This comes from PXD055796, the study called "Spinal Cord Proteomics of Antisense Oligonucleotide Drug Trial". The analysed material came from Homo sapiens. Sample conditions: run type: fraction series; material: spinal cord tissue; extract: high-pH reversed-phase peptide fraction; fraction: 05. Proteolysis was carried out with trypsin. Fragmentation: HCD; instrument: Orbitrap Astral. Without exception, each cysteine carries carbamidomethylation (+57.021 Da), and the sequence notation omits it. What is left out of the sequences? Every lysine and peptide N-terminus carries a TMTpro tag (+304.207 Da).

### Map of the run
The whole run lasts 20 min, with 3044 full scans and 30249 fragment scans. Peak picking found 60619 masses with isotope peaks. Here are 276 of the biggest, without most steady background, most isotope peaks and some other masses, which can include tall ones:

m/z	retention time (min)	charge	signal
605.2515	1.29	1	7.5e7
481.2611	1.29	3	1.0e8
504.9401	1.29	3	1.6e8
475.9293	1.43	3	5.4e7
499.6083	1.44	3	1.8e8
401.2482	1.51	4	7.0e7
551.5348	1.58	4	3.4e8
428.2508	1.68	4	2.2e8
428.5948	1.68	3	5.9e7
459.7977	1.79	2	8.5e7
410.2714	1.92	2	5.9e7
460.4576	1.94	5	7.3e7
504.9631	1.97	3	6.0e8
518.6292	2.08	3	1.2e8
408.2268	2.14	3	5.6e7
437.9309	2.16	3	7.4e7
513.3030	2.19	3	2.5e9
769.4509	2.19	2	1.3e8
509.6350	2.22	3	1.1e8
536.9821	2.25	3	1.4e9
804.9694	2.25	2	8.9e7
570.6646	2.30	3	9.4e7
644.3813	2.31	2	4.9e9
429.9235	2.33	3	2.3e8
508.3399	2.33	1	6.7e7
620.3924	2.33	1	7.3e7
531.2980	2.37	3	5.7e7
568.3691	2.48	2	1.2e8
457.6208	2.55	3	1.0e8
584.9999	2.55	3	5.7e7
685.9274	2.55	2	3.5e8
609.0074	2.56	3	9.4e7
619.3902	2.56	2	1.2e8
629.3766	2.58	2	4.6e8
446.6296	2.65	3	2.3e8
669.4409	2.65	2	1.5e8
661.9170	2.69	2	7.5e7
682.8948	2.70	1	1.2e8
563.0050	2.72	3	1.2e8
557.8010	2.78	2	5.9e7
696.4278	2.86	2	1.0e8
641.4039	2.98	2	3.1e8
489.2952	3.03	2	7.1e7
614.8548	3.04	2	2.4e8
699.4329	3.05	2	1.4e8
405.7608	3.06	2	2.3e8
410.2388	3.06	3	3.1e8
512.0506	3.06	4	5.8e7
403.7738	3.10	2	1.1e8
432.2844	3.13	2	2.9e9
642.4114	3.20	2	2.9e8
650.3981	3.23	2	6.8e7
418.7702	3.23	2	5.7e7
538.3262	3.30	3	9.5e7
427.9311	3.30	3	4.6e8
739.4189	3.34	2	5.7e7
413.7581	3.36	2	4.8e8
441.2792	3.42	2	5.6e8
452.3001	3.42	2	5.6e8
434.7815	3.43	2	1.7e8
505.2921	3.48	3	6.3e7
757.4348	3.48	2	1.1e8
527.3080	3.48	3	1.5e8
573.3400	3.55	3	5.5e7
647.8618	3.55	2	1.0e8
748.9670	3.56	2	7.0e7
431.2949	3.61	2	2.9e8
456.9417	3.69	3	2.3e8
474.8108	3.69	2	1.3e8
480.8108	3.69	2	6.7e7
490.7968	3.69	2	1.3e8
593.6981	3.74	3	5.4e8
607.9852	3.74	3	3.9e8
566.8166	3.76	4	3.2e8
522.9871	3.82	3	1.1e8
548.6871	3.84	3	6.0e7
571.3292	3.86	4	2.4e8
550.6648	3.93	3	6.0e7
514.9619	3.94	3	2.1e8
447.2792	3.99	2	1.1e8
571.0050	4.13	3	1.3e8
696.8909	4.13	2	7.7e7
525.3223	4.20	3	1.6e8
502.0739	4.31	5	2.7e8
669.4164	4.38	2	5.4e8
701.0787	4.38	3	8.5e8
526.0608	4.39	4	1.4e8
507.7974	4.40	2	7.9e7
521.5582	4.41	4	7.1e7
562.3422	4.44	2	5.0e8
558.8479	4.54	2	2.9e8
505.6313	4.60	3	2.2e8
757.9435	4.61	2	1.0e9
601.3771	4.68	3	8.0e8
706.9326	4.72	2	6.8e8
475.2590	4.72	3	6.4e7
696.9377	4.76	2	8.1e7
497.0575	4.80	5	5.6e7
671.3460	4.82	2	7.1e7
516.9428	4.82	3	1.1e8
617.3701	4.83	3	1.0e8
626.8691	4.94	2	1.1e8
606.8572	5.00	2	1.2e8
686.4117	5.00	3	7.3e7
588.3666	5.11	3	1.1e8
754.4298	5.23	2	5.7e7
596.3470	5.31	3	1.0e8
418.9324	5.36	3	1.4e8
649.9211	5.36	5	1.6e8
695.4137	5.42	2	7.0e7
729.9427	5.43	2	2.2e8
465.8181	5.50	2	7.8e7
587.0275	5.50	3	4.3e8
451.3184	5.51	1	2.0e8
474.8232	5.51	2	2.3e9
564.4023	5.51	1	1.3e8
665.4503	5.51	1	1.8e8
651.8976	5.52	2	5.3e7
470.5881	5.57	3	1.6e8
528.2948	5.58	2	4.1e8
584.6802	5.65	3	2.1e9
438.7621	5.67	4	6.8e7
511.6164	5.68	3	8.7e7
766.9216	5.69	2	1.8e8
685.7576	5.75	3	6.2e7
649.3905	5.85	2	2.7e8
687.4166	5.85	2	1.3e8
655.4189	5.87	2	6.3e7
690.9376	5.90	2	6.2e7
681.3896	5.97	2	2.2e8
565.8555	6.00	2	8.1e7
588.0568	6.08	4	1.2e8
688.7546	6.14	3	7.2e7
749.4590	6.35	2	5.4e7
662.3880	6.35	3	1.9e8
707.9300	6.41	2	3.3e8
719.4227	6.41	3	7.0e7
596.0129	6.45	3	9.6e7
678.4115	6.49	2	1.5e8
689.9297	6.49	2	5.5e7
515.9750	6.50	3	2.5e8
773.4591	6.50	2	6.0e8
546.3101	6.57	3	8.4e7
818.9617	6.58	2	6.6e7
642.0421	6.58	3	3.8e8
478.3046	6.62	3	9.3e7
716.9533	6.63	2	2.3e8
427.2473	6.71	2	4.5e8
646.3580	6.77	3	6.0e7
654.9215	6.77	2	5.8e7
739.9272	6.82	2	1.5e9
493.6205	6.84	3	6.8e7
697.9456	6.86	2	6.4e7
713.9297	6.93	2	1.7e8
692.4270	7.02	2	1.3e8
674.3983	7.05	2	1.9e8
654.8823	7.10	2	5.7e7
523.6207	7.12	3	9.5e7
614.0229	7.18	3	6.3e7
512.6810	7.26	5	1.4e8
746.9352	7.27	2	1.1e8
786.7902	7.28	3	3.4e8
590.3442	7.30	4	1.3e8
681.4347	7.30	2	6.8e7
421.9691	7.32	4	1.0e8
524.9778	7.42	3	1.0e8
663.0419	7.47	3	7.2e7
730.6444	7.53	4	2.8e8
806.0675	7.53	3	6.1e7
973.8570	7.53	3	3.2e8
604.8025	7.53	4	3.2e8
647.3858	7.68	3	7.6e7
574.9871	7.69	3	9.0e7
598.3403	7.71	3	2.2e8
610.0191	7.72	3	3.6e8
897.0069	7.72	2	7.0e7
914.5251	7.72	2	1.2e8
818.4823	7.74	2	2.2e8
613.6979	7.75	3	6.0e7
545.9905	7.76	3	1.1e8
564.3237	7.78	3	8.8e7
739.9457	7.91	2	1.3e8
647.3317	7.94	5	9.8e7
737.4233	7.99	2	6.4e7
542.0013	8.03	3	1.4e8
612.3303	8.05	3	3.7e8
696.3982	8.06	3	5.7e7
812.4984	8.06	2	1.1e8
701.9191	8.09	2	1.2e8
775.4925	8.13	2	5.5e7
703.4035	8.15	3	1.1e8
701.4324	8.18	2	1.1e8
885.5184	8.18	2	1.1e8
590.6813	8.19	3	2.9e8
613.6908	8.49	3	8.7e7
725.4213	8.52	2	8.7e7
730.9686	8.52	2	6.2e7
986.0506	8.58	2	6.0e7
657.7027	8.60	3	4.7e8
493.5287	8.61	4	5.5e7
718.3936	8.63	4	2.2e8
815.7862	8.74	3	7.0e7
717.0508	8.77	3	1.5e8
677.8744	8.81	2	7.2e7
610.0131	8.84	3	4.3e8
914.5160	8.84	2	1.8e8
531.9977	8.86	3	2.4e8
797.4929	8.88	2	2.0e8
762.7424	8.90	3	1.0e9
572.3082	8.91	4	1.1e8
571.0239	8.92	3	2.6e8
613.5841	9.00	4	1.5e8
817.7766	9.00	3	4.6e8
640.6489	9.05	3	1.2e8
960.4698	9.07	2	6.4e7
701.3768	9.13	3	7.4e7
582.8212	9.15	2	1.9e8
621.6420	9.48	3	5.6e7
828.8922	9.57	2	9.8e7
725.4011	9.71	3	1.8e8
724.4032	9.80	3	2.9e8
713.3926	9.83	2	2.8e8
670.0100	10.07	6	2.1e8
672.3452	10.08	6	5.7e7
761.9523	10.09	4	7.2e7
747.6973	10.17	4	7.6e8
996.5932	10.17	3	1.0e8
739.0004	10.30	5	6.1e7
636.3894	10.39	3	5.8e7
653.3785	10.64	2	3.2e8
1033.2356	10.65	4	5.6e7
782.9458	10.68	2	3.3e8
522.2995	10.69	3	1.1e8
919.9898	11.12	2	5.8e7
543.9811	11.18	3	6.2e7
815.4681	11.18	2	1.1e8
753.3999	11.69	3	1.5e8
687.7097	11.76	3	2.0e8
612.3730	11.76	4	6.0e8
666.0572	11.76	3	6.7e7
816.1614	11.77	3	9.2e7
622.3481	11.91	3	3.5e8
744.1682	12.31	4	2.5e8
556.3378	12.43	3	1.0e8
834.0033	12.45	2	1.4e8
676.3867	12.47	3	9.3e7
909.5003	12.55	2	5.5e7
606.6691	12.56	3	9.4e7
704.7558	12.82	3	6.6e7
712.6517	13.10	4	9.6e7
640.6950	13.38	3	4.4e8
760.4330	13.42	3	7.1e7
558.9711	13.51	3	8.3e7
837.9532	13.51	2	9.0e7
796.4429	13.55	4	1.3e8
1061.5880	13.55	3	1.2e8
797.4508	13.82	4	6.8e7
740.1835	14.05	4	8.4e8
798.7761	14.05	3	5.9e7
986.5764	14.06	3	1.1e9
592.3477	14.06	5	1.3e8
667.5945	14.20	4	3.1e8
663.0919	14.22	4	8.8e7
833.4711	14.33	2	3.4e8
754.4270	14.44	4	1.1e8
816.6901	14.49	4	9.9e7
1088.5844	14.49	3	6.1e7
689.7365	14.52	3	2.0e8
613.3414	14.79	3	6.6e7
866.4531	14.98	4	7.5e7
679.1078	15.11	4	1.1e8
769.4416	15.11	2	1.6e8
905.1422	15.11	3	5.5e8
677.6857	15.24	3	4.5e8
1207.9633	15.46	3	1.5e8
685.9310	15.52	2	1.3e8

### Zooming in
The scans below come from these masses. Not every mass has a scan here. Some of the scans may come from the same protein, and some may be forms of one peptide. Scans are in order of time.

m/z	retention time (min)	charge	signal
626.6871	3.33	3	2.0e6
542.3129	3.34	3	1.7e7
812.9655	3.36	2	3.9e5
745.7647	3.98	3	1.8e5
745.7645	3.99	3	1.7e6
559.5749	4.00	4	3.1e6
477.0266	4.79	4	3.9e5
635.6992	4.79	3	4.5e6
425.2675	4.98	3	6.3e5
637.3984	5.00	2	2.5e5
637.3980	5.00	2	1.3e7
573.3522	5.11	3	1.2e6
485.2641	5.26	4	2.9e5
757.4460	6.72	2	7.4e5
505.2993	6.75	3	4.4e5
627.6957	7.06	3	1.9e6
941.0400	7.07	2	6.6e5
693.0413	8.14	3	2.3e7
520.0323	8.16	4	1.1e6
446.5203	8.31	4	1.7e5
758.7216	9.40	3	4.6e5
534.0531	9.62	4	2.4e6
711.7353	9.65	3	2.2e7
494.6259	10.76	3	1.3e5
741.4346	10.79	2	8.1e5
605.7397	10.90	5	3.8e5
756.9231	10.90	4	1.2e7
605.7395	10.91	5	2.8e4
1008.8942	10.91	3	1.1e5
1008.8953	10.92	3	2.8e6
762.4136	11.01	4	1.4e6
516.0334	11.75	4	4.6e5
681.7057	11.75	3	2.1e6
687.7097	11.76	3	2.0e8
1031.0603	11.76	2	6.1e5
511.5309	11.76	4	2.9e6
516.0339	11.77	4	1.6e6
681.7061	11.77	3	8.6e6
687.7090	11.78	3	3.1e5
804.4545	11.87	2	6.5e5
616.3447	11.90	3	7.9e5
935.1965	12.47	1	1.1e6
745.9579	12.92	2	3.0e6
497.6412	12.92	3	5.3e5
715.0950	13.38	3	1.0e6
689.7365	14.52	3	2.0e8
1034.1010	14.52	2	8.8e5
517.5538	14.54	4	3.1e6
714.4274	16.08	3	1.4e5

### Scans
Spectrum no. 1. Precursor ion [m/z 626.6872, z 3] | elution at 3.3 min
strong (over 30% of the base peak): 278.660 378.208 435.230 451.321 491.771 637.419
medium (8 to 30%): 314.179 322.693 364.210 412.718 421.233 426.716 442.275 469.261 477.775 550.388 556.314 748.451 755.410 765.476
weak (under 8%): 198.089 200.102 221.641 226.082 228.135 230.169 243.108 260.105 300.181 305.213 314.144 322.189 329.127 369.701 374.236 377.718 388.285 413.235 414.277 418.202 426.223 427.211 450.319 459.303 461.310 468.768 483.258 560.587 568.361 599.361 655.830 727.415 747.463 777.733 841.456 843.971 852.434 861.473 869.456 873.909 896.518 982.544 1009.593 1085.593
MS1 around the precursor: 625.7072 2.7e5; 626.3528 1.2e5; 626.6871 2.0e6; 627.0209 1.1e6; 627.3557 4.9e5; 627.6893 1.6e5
Proposed sequence: HNAQNLMQSVK
Probability: 0.99
Protein: Vinculin (VCL, P18206)
Labelled peaks: int. AQ at 200.102, b1^2 at 221.641, int. NL at 228.135, int. QN at 243.108, int. MQ at 260.105, b2^2 at 278.660, tag ion at 305.213, int. NAQ at 314.144, b3^2 at 314.179, b4-NH3^2 at 369.701, y4-H2O^2 at 374.236, b4^2 at 378.208, a1 at 414.277, b5-H2O^2 at 426.223, b5-NH3^2 at 426.716, b5^2 at 435.230, b1 at 442.275, y1 at 451.321, b6-NH3^2 at 483.258, b6^2 at 491.771, y2 at 550.388, b2 at 556.314, a3 at 599.361, y3 at 637.419, b9-H2O^2 at 655.830, a4 at 727.415, y4-H2O at 747.463, y4-NH3 at 748.451, b4 at 755.410, y4 at 765.476, a5 at 841.456, b5-NH3 at 852.434, b5 at 869.456, y5 at 896.518, b6 at 982.544, y6 at 1009.593

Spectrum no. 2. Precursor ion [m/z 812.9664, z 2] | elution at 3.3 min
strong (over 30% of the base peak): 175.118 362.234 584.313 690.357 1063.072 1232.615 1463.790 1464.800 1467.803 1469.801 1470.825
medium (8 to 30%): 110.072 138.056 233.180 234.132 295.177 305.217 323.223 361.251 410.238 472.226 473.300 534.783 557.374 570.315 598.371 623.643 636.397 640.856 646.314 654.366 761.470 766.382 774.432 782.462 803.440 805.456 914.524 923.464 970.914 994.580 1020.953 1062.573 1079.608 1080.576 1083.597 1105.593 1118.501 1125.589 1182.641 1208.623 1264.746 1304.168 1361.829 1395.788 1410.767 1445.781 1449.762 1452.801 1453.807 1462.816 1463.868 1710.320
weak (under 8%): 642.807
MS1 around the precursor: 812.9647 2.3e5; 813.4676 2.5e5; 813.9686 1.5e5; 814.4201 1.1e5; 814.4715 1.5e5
Proposed sequence: PCQLHQVIVAR
Probability: 0.99
Protein: Calpain-2 catalytic subunit (CAPN2, P17655)
Labelled peaks: H immonium at 110.072, y1 at 175.118, b6^2 at 534.783, y5 at 557.374, b7^2 at 584.313, b8^2 at 640.856, b3 at 690.357, b4 at 803.440, y7-NH3 at 805.456, b5-NH3 at 923.464

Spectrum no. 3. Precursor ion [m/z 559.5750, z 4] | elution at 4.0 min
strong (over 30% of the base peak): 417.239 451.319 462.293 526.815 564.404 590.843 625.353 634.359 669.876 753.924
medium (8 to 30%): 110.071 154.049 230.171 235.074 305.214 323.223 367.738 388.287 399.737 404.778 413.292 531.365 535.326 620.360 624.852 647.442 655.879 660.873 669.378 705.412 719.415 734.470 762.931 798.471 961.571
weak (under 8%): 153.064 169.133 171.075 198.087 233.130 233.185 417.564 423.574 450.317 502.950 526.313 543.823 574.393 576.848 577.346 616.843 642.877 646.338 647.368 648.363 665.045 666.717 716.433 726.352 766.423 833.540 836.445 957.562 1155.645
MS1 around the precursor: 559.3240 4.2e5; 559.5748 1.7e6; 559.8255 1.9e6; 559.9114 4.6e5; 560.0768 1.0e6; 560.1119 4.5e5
Proposed sequence: AKDEQSAVSM(ox)LK
Probability: 0.99
Protein: Spectrin beta chain, non-erythrocytic 1 (SPTBN1, Q01082)
Labelled peaks: int. SM(ox) at 235.074, tag ion at 305.214, y4-CH4SO^2 at 367.738, y4^2 at 399.737, b2^2 at 404.778, y1 at 451.319, b3^2 at 462.293, b4^2 at 526.815, y2 at 564.404, b5^2 at 590.843, b6-H2O^2 at 625.353, b6^2 at 634.359, y3-CH4SO at 647.442, b7-H2O^2 at 660.873, b7^2 at 669.876, b8^2 at 719.415, y4-CH4SO at 734.470, b9-H2O^2 at 753.924, b9^2 at 762.931, y4 at 798.471, y5-CH4SO at 833.540, b10^2 at 836.445

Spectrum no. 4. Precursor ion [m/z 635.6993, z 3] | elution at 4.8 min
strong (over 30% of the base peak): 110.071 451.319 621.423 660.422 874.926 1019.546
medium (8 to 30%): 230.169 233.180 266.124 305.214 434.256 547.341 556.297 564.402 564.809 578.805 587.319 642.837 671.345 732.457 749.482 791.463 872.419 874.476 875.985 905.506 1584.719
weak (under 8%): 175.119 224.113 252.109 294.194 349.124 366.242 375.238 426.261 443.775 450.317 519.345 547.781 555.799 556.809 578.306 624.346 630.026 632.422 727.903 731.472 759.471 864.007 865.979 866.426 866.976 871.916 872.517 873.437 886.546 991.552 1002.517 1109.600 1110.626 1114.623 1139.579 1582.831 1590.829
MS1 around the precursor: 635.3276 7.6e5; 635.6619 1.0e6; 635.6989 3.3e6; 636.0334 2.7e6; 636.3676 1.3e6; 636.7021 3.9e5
Proposed sequence: ELLMNNHQGIK
Probability: 0.99
Protein: Spectrin beta chain, non-erythrocytic 1 (SPTBN1, Q01082)
Labelled peaks: H immonium at 110.071, int. NH-CO at 224.113, int. NH at 252.109, int. HQ at 266.124, tag ion at 305.214, b1 at 434.256, y5^2 at 443.775, y1 at 451.319, a2 at 519.345, b2 at 547.341, y2 at 564.402, b7^2 at 578.805, y3 at 621.423, parent-NH3^3 at 630.026, a3 at 632.422, b8^2 at 642.837, b3 at 660.422, b9^2 at 671.345, y4-H2O at 731.472, y4-NH3 at 732.457, y4 at 749.482, b4 at 791.463, y5 at 886.546, b5 at 905.506, a6 at 991.552, b6-NH3 at 1002.517, b6 at 1019.546, y7 at 1114.623, b7-NH3 at 1139.579

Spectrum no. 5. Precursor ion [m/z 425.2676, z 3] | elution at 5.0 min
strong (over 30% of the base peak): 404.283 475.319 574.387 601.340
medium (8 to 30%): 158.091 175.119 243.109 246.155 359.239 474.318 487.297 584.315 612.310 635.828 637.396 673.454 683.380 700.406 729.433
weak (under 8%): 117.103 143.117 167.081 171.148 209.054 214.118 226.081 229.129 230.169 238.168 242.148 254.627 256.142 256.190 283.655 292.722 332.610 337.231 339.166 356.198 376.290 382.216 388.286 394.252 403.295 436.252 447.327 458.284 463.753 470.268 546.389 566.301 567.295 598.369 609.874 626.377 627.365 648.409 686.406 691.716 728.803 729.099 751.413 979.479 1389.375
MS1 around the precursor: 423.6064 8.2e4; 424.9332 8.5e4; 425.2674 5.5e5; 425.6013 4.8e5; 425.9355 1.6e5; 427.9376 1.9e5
Proposed sequence: VAVVNQIAR
Probability: 0.99
Protein: Spectrin beta chain, non-erythrocytic 1 (SPTBN1, Q01082)
Labelled peaks: y1-NH3 at 158.091, y1 at 175.119, int. VN at 214.118, y2-NH3 at 229.129, int. QI at 242.148, int. NQ at 243.109, y2 at 246.155, y3 at 359.239, a1 at 376.290, b1 at 404.283, a2 at 447.327, y4-NH3 at 470.268, b2 at 475.319, y4 at 487.297, a3 at 546.389, b3 at 574.387, y5-NH3 at 584.315, y5 at 601.340, parent^2 at 637.396, b4 at 673.454, y6-NH3 at 683.380, y6 at 700.406

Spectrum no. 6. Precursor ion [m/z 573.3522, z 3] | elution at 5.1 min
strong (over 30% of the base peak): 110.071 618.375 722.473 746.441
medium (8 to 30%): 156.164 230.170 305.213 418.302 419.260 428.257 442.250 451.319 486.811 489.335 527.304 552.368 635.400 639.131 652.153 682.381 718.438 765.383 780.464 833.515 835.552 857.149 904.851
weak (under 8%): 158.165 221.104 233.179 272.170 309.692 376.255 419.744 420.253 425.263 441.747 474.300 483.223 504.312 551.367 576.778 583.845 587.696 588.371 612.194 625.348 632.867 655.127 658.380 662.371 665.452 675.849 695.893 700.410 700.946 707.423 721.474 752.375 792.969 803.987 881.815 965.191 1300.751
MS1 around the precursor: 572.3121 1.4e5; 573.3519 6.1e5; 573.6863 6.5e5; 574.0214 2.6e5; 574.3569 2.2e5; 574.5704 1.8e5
Proposed sequence: LAEQHLGLTK
Probability: 0.99
Protein: Spectrin beta chain, non-erythrocytic 1 (SPTBN1, Q01082)
Labelled peaks: H immonium at 110.071, tag ion at 305.213, b1 at 418.302, b5^2 at 442.250, y1 at 451.319, y6^2 at 486.811, b2 at 489.335, b7^2 at 527.304, y2 at 552.368, b8^2 at 583.845, b3 at 618.375, y3 at 665.452, a4 at 718.438, y4 at 722.473, b4 at 746.441, y5 at 835.552, y9 at 1300.751

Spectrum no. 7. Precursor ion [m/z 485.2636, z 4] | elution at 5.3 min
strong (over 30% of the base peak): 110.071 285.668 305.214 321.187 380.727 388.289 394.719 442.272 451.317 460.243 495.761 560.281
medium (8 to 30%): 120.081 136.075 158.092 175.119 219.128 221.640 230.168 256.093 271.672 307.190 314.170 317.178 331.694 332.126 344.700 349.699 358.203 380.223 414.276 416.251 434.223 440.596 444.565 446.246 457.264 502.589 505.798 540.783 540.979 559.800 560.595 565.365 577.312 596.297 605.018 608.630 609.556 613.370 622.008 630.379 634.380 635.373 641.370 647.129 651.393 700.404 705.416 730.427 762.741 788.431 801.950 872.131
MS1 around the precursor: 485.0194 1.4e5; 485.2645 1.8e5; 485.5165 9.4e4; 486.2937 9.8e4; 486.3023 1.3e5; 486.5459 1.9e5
Proposed sequence: HQAFMAELASN(-nh3)K
Probability: 0.30
Competing matches: something else (0.70)
Protein: Spectrin beta chain, non-erythrocytic 1 (SPTBN1, Q01082), if the peptide is right
Labelled peaks: H immonium at 110.071, F immonium at 120.081, b1^2 at 221.640, int. ASN(-nh3) at 256.093, b2^2 at 285.668, tag ion at 305.214, int. AEL at 314.170, b3^2 at 321.187, int. MAE at 332.126, y4-H2O^2 at 344.700, b4^2 at 394.719, a1 at 414.276, b1 at 442.272, y1 at 451.317, b5^2 at 460.243, b6^2 at 495.761, b7^2 at 560.281, a3 at 613.370, y3 at 635.373, b3 at 641.370, b4 at 788.431

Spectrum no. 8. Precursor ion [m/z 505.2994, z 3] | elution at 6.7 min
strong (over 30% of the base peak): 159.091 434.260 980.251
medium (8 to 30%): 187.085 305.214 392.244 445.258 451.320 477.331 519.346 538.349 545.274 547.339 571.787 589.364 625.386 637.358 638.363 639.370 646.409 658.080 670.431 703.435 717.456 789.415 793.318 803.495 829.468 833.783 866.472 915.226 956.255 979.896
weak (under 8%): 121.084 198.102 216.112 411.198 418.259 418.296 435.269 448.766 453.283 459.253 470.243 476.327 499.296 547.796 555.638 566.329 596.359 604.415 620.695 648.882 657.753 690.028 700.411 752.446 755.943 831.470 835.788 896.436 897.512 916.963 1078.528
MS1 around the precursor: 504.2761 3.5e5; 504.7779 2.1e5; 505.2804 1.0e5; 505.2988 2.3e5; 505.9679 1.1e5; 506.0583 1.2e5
Proposed sequence: EIVGWSSK
Probability: 0.99
Protein: Glutamate decarboxylase 1 (GAD1, Q99259)
Labelled peaks: W immonium at 159.091, tag ion at 305.214, b1 at 434.260, y1 at 451.320, parent-H2O^3 at 499.296, a2 at 519.346, y2 at 538.349, b2 at 547.339, y3 at 625.386, b3 at 646.409, b4 at 703.435

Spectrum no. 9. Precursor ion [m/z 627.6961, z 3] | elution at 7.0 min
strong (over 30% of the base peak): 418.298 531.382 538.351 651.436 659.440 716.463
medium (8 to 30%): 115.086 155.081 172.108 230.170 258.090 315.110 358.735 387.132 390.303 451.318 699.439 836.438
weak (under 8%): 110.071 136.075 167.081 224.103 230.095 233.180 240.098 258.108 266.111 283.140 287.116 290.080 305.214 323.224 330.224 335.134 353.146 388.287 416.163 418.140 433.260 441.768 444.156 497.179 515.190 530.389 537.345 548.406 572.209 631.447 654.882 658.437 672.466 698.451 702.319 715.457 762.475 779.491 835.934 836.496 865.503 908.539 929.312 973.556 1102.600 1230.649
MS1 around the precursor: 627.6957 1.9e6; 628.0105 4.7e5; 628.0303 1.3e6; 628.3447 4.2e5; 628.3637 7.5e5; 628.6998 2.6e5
Proposed sequence: ILQGPCEQISK
Probability: 0.99
Protein: Ras association domain-containing protein 2 (RASSF2, P50749)
Labelled peaks: int. GP at 155.081, int. PC-CO at 230.095, int. EQ-H2O at 240.098, int. PC at 258.090, int. EQ at 258.108, int. QGP at 283.140, int. CE at 290.080, tag ion at 305.214, int. GPC at 315.110, int. PCE at 387.132, a1 at 390.303, int. CEQ at 418.140, b1 at 418.298, int. GPCE at 444.156, y1 at 451.318, int. PCEQ at 515.190, b2 at 531.382, y2 at 538.351, a3 at 631.447, y3 at 651.436, b3 at 659.440, b4-H2O at 698.451, b4-NH3 at 699.439, b4 at 716.463, y4-NH3 at 762.475, y4 at 779.491, y5 at 908.539, b6 at 973.556, b7 at 1102.600, b8 at 1230.649

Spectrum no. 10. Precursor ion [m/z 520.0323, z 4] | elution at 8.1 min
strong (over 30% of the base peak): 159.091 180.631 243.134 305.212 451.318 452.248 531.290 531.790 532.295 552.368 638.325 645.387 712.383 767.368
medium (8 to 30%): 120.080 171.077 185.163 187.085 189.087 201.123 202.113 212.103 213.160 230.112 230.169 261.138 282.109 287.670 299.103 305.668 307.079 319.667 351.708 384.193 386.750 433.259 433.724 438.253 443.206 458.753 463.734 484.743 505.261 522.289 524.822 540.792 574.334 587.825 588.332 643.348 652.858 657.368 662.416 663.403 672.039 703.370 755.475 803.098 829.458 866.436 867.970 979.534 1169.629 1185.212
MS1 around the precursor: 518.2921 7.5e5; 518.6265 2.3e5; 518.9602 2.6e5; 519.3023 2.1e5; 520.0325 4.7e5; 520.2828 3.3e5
Proposed sequence: M(ox)WEVLESTTQTK
Probability: 0.99
Protein: Spectrin beta chain, non-erythrocytic 1 (SPTBN1, Q01082)
Labelled peaks: W immonium at 159.091, tag ion at 305.212, y1 at 451.318, b1 at 452.248, y7-H2O^2 at 540.792, y2 at 552.368, b2 at 638.325, y3-H2O at 662.416, y3-NH3 at 663.403, b3-CH4SO at 703.370, b3 at 767.368, b4 at 866.436

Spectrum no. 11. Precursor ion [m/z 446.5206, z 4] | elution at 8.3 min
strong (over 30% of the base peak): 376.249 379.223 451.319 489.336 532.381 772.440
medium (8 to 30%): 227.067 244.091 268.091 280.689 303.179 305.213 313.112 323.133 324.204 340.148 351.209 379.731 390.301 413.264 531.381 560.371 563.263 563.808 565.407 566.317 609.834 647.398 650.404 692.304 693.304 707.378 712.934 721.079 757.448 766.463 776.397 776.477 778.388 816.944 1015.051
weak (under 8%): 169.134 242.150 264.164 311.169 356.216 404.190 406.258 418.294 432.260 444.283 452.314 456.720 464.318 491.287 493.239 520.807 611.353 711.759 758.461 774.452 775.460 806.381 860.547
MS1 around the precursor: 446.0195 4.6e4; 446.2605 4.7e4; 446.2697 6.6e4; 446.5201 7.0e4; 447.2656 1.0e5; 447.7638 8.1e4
Proposed sequence: ALASQLQDSLK isolated at M+1
Probability: 0.99
Protein: Vinculin (VCL, P18206)
Labelled peaks: tag ion at 305.213, b1 at 376.249, y1 at 451.319, b2 at 489.336, a3 at 532.381, b3 at 560.371, b4 at 647.398, b5-H2O at 757.448, y4 at 766.463, b5 at 775.460

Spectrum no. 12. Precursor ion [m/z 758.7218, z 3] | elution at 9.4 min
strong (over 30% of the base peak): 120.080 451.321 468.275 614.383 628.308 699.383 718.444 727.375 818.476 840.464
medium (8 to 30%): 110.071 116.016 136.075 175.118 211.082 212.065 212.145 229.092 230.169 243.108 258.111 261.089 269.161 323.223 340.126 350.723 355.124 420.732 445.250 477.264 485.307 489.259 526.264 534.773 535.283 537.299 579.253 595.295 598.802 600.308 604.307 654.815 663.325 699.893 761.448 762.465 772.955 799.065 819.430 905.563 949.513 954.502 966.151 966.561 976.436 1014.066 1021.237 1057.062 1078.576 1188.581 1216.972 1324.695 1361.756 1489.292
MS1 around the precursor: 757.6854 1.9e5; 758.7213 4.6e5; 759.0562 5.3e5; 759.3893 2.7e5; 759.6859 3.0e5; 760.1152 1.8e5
Proposed sequence: YCVINNQEMGFYK
Probability: 0.99
Protein: Spectrin beta chain, non-erythrocytic 1 (SPTBN1, Q01082)
Labelled peaks: F immonium at 120.080, Y immonium at 136.075, int. NN at 229.092, int. NQ at 243.108, int. EM at 261.089, y1 at 451.321, b1 at 468.275, y7-NH3^2 at 595.295, a2 at 600.308, y2 at 614.383, b2 at 628.308, a3 at 699.383, b3 at 727.375, y3 at 761.448, y4 at 818.476, b4 at 840.464, y5 at 949.513, b5 at 954.502

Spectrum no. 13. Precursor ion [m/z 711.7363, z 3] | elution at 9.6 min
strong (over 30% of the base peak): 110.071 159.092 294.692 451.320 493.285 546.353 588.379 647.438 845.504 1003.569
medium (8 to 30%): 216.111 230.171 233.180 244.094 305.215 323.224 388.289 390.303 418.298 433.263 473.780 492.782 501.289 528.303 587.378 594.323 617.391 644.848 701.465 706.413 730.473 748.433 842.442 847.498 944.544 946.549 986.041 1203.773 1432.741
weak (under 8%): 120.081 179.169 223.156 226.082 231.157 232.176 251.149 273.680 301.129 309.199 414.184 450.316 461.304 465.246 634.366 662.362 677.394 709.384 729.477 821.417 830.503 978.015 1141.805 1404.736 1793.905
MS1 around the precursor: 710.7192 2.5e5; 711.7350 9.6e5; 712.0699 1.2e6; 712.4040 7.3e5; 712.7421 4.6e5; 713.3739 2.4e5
Proposed sequence: LQALDTGWNELHK
Probability: 0.99
Protein: Spectrin beta chain, non-erythrocytic 1 (SPTBN1, Q01082)
Labelled peaks: H immonium at 110.071, W immonium at 159.092, int. LH-CO at 223.156, int. NE-H2O at 226.082, int. NE at 244.094, int. LH at 251.149, y2^2 at 294.692, int. WN at 301.129, tag ion at 305.215, a1 at 390.303, b1 at 418.298, y1 at 451.320, b2 at 546.353, y2 at 588.379, y7^2 at 594.323, b3 at 617.391, y8^2 at 644.848, y3 at 701.465, b4 at 730.473, y4 at 830.503, b5 at 845.504, y5 at 944.544, b6 at 946.549, b7 at 1003.569, a10 at 1404.736, b10 at 1432.741

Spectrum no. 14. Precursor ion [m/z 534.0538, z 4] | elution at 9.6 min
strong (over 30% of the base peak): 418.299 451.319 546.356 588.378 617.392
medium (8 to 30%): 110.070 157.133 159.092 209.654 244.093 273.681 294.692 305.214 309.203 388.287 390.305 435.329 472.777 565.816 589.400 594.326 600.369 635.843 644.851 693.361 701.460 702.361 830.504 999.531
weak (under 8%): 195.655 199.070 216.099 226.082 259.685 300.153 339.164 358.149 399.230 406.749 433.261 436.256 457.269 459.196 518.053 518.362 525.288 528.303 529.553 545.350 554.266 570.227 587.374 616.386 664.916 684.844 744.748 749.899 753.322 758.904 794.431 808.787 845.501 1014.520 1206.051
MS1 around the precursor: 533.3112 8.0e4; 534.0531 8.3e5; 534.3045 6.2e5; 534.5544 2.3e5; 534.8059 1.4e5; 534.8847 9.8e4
Same neutral mass as scan 13, at another charge and at about the same time. The peaks in common include scan 13's b5, y1, y2, y2^2, y3, y4, y7^2 and y8^2.
Proposed sequence: LQALDTGWNELHK
Probability: 0.99
Protein: Spectrin beta chain, non-erythrocytic 1 (SPTBN1, Q01082)
Labelled peaks: H immonium at 110.070, W immonium at 159.092, int. NE-CO at 216.099, int. NE-H2O at 226.082, int. NE at 244.093, y2^2 at 294.692, int. ALD at 300.153, tag ion at 305.214, int. GWN at 358.149, a1 at 390.305, y4-H2O^2 at 406.749, b1 at 418.299, y1 at 451.319, int. TGWN at 459.196, y5^2 at 472.777, a2 at 518.362, parent-H2O^4 at 529.553, b2 at 546.356, y6^2 at 565.816, y2 at 588.378, a3 at 589.400, y7^2 at 594.326, b3-NH3 at 600.369, b3 at 617.392, y8-H2O^2 at 635.843, y8^2 at 644.851, y9-H2O^2 at 693.361, y3 at 701.460, y9^2 at 702.361, y10-H2O^2 at 749.899, y10^2 at 758.904, y11^2 at 794.431, y4 at 830.504, b5 at 845.501

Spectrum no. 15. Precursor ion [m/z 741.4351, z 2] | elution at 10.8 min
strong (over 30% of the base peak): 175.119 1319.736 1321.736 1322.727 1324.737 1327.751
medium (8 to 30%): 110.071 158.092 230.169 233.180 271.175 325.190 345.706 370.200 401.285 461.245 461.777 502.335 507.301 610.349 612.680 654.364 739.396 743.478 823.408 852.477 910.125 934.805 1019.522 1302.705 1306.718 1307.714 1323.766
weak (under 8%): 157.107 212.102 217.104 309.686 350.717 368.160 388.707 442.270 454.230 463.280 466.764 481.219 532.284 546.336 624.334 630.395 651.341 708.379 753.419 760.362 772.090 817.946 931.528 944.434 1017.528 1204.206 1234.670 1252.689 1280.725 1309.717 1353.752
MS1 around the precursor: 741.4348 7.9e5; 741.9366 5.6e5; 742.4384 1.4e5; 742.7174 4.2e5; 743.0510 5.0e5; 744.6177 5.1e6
Proposed sequence: SAFELQTILR
Probability: 0.99
Protein: Calpain-2 catalytic subunit (CAPN2, P17655)
Labelled peaks: y1-H2O at 157.107, y1-NH3 at 158.092, y1 at 175.119, y2-NH3 at 271.175, y3 at 401.285, b2 at 463.280, y4 at 502.335, b3 at 610.349, y5 at 630.395, b4 at 739.396, y6 at 743.478, b5 at 852.477

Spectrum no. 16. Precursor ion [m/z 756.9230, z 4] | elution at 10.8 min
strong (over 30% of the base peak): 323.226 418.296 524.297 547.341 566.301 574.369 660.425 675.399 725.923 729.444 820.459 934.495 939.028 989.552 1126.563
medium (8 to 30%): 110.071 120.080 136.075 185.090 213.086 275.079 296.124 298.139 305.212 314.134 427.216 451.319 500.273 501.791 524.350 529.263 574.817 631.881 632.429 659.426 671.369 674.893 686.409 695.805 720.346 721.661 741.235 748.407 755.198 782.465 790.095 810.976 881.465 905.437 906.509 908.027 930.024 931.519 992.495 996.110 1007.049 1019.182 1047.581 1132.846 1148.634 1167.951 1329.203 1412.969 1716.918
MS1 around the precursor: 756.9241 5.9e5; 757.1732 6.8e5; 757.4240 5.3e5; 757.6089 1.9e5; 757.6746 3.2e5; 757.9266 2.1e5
Proposed sequence: LEICNLTPDTLTSDTYKK
Probability: 0.99
Protein: Calpain-2 catalytic subunit (CAPN2, P17655)
Labelled peaks: Y immonium at 136.075, int. PD-CO at 185.090, int. PD at 213.086, int. CN at 275.079, int. TPD-H2O at 296.124, tag ion at 305.212, int. TPD at 314.134, b1 at 418.296, int. LTPD at 427.216, y1 at 451.319, b2 at 547.341, y4^2 at 574.369, y5^2 at 631.881, a3 at 632.429, b3 at 660.425, y6^2 at 675.399, y7^2 at 725.923, y8^2 at 782.465, b4 at 820.459, a5 at 906.509, y11-H2O^2 at 930.024, b5 at 934.495, y11^2 at 939.028, y12^2 at 989.552, b6 at 1047.581, b7 at 1148.634

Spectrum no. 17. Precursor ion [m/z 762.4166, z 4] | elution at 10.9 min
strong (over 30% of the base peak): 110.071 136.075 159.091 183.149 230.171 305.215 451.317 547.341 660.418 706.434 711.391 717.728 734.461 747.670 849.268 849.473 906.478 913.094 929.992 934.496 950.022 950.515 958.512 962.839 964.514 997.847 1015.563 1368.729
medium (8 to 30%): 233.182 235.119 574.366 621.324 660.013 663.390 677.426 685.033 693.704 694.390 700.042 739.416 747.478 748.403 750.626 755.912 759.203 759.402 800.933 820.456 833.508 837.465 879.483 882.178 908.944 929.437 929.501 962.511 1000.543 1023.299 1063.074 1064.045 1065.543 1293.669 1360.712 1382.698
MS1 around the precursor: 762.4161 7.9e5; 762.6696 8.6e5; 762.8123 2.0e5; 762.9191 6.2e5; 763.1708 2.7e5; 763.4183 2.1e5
Relative to scan 16, this peptide measures about 21.97 Da heavier. Shared peaks include scan 16's b2, b3, b4, b5, y1 and y4^2. Moved by the same mass, divided by the ion's charge: scan 16's y11^2 to 950.022, y12^2 to 1000.543.
Proposed sequence: LEICNLTPDTLTSDTYKK with a sodium ion in place of a proton (+21.982 Da) (unlocalised)
Probability: 0.90
Protein: Calpain-2 catalytic subunit (CAPN2, P17655)
Labelled peaks: Y immonium at 136.075, tag ion at 305.215, y1 at 451.317, b2 at 547.341, y4^2 at 574.366, b3 at 660.418, b4 at 820.456, b5 at 934.496, y11^2 at 950.022, y11^2+i at 950.515, y12^2 at 1000.543, b9 at 1382.698

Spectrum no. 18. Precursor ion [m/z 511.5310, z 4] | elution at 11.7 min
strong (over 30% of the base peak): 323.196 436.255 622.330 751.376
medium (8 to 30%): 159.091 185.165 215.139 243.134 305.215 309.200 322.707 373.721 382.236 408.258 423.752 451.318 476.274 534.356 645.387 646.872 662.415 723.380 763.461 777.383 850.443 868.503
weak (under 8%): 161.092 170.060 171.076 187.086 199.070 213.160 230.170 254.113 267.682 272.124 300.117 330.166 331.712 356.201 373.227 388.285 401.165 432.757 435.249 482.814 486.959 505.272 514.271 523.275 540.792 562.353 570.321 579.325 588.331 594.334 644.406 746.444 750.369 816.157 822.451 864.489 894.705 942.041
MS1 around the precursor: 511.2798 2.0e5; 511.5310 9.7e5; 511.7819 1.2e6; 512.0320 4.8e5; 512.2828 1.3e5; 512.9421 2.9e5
Proposed sequence: MWEVLESTTQT(-h2o)K
Probability: 0.90
Protein: Spectrin beta chain, non-erythrocytic 1 (SPTBN1, Q01082)
Labelled peaks: W immonium at 159.091, int. VL-CO at 185.165, int. VL at 213.160, int. LE-CO at 215.139, int. LE at 243.134, y2^2 at 267.682, tag ion at 305.215, y3-H2O^2 at 322.707, y3-NH3^2 at 323.196, int. LES at 330.166, y3^2 at 331.712, y10^4 at 356.201, y4-H2O^2 at 373.227, y4-NH3^2 at 373.721, y4^2 at 382.236, a1 at 408.258, y5-H2O^2 at 423.752, y5^2 at 432.757, b1 at 436.255, y1 at 451.318, y6^2 at 476.274, y2 at 534.356, y7^2 at 540.792, y8-H2O^2 at 588.331, a2 at 594.334, b2 at 622.330, y3-H2O at 644.406, y3-NH3 at 645.387, y9^2 at 646.872, y3 at 662.415, a3 at 723.380, b3 at 751.376, y4 at 763.461, a4 at 822.451, b4 at 850.443

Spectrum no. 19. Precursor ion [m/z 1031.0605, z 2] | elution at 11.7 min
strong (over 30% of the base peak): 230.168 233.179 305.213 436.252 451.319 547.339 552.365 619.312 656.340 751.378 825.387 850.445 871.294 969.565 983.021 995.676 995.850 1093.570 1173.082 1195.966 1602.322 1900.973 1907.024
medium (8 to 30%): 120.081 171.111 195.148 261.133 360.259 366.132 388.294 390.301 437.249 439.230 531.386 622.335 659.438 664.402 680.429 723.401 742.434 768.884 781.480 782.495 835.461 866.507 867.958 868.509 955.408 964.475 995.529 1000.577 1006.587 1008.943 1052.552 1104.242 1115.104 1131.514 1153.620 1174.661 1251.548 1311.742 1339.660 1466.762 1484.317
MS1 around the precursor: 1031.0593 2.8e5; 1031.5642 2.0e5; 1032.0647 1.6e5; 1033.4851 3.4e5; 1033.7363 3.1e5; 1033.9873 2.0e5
Relative to scan 10, the neutral mass is about 15.99 Da lighter. Recurring here: scan 10's y1 and y2. Shifted by that mass: scan 10's b1 to 436.252, b2 to 622.335, b3 to 751.378, b4 to 850.445.
Proposed sequence: MWEVLESTTQTK
Probability: 0.99
Protein: Spectrin beta chain, non-erythrocytic 1 (SPTBN1, Q01082)
Labelled peaks: tag ion at 305.213, b1 at 436.252, y1 at 451.319, y2 at 552.365, b2 at 622.335, y3 at 680.429, b3 at 751.378, y4 at 781.480, b4 at 850.445, y6 at 969.565

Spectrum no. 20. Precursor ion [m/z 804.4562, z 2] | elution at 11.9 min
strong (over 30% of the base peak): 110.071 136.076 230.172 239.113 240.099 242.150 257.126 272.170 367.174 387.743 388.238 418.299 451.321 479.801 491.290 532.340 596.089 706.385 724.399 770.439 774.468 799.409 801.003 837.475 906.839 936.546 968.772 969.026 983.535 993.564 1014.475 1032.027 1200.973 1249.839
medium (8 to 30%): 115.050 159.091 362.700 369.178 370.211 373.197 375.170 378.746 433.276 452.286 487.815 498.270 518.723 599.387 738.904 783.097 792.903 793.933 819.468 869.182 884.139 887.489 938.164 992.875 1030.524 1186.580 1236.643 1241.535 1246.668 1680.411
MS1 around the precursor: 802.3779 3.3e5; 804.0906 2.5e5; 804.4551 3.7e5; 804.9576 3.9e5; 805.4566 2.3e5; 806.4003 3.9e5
Proposed sequence: FANSLVGVQQQL
Probability: 0.80
Competing matches: something else (0.20)
Protein: Spectrin beta chain, non-erythrocytic 1 (SPTBN1, Q01082), if the peptide is right
Labelled peaks: y2-H2O at 242.150, b1 at 452.286, y4-H2O at 498.270, b4-H2O at 706.385, b4 at 724.399, b5-H2O at 819.468, b5 at 837.475, b6 at 936.546, b7 at 993.564

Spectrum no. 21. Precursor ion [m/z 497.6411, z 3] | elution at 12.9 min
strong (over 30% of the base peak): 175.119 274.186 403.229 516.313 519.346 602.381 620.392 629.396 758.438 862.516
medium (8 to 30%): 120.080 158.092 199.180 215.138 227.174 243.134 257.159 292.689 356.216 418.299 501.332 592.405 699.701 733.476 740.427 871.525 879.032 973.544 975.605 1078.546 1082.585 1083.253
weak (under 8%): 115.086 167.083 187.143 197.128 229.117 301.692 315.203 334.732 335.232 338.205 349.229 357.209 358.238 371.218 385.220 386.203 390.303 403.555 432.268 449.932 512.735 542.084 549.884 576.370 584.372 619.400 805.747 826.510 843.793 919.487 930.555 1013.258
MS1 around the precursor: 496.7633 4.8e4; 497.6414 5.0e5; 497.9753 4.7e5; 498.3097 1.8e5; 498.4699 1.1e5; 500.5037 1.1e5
Proposed sequence: LTTLELLEVR
Probability: 0.99
Protein: Spectrin beta chain, non-erythrocytic 1 (SPTBN1, Q01082)
Labelled peaks: y1-NH3 at 158.092, y1 at 175.119, int. TL-CO at 187.143, int. TL-H2O at 197.128, int. LL-CO at 199.180, int. TL at 215.138, int. LL at 227.174, int. EV at 229.117, int. LE at 243.134, y2-NH3 at 257.159, y2 at 274.186, y5^2 at 315.203, int. LEL-H2O at 338.205, int. LEL at 356.216, y3-H2O at 385.220, y3-NH3 at 386.203, a1 at 390.303, y3 at 403.229, b1 at 418.299, b2-H2O at 501.332, y4 at 516.313, b2 at 519.346, b3-H2O at 602.381, b3 at 620.392, y5 at 629.396, b4 at 733.476, y6-H2O at 740.427, y6 at 758.438, b5 at 862.516, y7 at 871.525, b6 at 975.605

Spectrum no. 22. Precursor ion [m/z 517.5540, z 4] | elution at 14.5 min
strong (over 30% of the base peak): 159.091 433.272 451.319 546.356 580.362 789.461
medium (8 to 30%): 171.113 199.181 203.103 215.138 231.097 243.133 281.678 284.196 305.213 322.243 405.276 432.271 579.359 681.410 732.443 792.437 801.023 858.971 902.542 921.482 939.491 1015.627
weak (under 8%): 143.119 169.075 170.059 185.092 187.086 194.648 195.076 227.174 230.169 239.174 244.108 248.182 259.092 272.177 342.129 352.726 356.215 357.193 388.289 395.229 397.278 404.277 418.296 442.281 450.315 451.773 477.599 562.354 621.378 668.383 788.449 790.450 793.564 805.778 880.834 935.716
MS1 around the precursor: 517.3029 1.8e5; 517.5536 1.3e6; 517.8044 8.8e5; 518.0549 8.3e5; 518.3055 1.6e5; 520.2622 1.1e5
Proposed sequence: QLWGLLIEETEK
Probability: 0.99
Protein: Spectrin beta chain, non-erythrocytic 1 (SPTBN1, Q01082)
Labelled peaks: int. GL-CO at 143.119, W immonium at 159.091, int. GL at 171.113, int. LL-CO at 199.181, int. ET-CO at 203.103, int. IE-CO at 215.138, int. LL at 227.174, int. ET at 231.097, int. IE at 243.133, int. WG at 244.108, int. EE at 259.092, y2-H2O^2 at 281.678, int. GLL at 284.196, tag ion at 305.213, int. LIE at 356.215, int. LWG at 357.193, int. GLLI at 397.278, a1 at 405.276, b1 at 433.272, y1 at 451.319, b2 at 546.356, y2-H2O at 562.354, y2 at 580.362, y9^2 at 668.383, y3 at 681.410, b3 at 732.443, b4 at 789.461, y4-H2O at 792.437, b5 at 902.542, y5-H2O at 921.482, y5 at 939.491, b6 at 1015.627

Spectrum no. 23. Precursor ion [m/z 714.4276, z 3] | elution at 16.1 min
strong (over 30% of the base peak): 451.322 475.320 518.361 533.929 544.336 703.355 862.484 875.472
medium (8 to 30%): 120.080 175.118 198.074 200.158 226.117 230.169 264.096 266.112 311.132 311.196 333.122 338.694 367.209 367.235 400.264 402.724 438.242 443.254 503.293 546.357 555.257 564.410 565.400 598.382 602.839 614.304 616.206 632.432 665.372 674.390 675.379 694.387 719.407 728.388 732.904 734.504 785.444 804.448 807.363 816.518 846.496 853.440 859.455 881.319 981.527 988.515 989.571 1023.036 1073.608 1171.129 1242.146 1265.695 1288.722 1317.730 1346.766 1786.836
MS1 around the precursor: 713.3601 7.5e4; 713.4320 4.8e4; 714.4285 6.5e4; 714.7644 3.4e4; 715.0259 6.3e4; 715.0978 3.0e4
Proposed sequence: ELEQAIFSLELLK
Probability: 0.90
Protein: Unconventional myosin-IXa (MYO9A, B2RTY4)
Labelled peaks: F immonium at 120.080, y1 at 451.322, y2 at 564.410, b4 at 804.448, b5 at 875.472, b9-H2O at 1317.730

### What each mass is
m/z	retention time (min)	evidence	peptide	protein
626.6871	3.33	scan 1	HNAQNLMQSVK	VCL
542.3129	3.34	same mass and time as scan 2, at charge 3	PCQLHQVIVAR	CAPN2
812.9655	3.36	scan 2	PCQLHQVIVAR	CAPN2
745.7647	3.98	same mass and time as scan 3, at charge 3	AKDEQSAVSM(ox)LK	SPTBN1
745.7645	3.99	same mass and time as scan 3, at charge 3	AKDEQSAVSM(ox)LK	SPTBN1
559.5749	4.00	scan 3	AKDEQSAVSM(ox)LK	SPTBN1
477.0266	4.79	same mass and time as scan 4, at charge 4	ELLMNNHQGIK	SPTBN1
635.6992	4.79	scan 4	ELLMNNHQGIK	SPTBN1
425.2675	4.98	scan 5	VAVVNQIAR	SPTBN1
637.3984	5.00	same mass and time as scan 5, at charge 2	VAVVNQIAR	SPTBN1
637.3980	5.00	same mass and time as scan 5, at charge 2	VAVVNQIAR	SPTBN1
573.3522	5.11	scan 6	LAEQHLGLTK	SPTBN1
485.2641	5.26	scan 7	HQAFMAELASN(-nh3)K (only a guess)	SPTBN1, if the peptide is right
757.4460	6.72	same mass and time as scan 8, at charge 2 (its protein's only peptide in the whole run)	EIVGWSSK	GAD1 (rests on one peptide)
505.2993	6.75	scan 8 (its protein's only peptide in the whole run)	EIVGWSSK	GAD1 (rests on one peptide)
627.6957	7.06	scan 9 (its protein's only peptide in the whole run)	ILQGPCEQISK	RASSF2 (rests on one peptide)
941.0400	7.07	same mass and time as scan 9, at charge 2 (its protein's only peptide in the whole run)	ILQGPCEQISK	RASSF2 (rests on one peptide)
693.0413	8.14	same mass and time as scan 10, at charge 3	M(ox)WEVLESTTQTK	SPTBN1
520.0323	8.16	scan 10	M(ox)WEVLESTTQTK	SPTBN1
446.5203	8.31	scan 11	ALASQLQDSLK isolated at M+1	VCL
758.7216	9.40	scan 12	YCVINNQEMGFYK	SPTBN1
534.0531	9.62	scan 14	LQALDTGWNELHK	SPTBN1
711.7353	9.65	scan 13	LQALDTGWNELHK	SPTBN1
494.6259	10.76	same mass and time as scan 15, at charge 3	SAFELQTILR	CAPN2
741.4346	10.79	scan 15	SAFELQTILR	CAPN2
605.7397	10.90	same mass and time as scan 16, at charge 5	LEICNLTPDTLTSDTYKK	CAPN2
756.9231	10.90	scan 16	LEICNLTPDTLTSDTYKK	CAPN2
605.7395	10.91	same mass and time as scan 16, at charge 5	LEICNLTPDTLTSDTYKK	CAPN2
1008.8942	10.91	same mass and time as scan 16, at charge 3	LEICNLTPDTLTSDTYKK	CAPN2
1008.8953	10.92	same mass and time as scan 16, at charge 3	LEICNLTPDTLTSDTYKK	CAPN2
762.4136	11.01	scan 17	LEICNLTPDTLTSDTYKK + a sodium ion in place of a proton (+21.982 Da) (site open)	CAPN2
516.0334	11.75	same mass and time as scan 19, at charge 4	MWEVLESTTQTK	SPTBN1
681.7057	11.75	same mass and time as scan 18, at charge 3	MWEVLESTTQT(-h2o)K	SPTBN1
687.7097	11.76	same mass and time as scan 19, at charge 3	MWEVLESTTQTK	SPTBN1
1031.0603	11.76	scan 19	MWEVLESTTQTK	SPTBN1
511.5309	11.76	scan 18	MWEVLESTTQT(-h2o)K	SPTBN1
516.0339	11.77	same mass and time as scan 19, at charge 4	MWEVLESTTQTK	SPTBN1
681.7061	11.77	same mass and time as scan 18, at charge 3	MWEVLESTTQT(-h2o)K	SPTBN1
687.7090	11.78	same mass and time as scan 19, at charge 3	MWEVLESTTQTK	SPTBN1
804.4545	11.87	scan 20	FANSLVGVQQQL (uncertain)	SPTBN1, if the peptide is right
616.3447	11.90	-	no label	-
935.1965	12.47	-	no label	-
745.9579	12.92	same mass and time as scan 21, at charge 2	LTTLELLEVR	SPTBN1
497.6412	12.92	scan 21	LTTLELLEVR	SPTBN1
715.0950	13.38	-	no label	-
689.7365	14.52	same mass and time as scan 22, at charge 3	QLWGLLIEETEK	SPTBN1
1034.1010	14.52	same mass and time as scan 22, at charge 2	QLWGLLIEETEK	SPTBN1
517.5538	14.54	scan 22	QLWGLLIEETEK	SPTBN1
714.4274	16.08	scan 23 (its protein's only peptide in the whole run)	ELEQAIFSLELLK	MYO9A (rests on one peptide)

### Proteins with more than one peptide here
- Scans 1 and 11: 2 peptides of Vinculin (VCL, P18206). These scans cover residues 571-581 and 1093-1103 of its 1134 residues.
- Scans 2, 15, 16 and 17: 3 peptides of Calpain-2 catalytic subunit (CAPN2, P17655). These scans cover residues 338-355, 549-558 and 639-649 of its 700 residues.
- Scans 3, 4, 5, 6, 10, 12, 13, 14, 18, 19, 21 and 22: 9 peptides of Spectrin beta chain, non-erythrocytic 1 (SPTBN1, Q01082). These scans cover residues 240-249, 905-913, 1144-1156, 1361-1372, 1572-1583, 1621-1632, 1947-1957, 2079-2088 and 2226-2238 of its 2364 residues. Scans 7 and 20 may belong here too.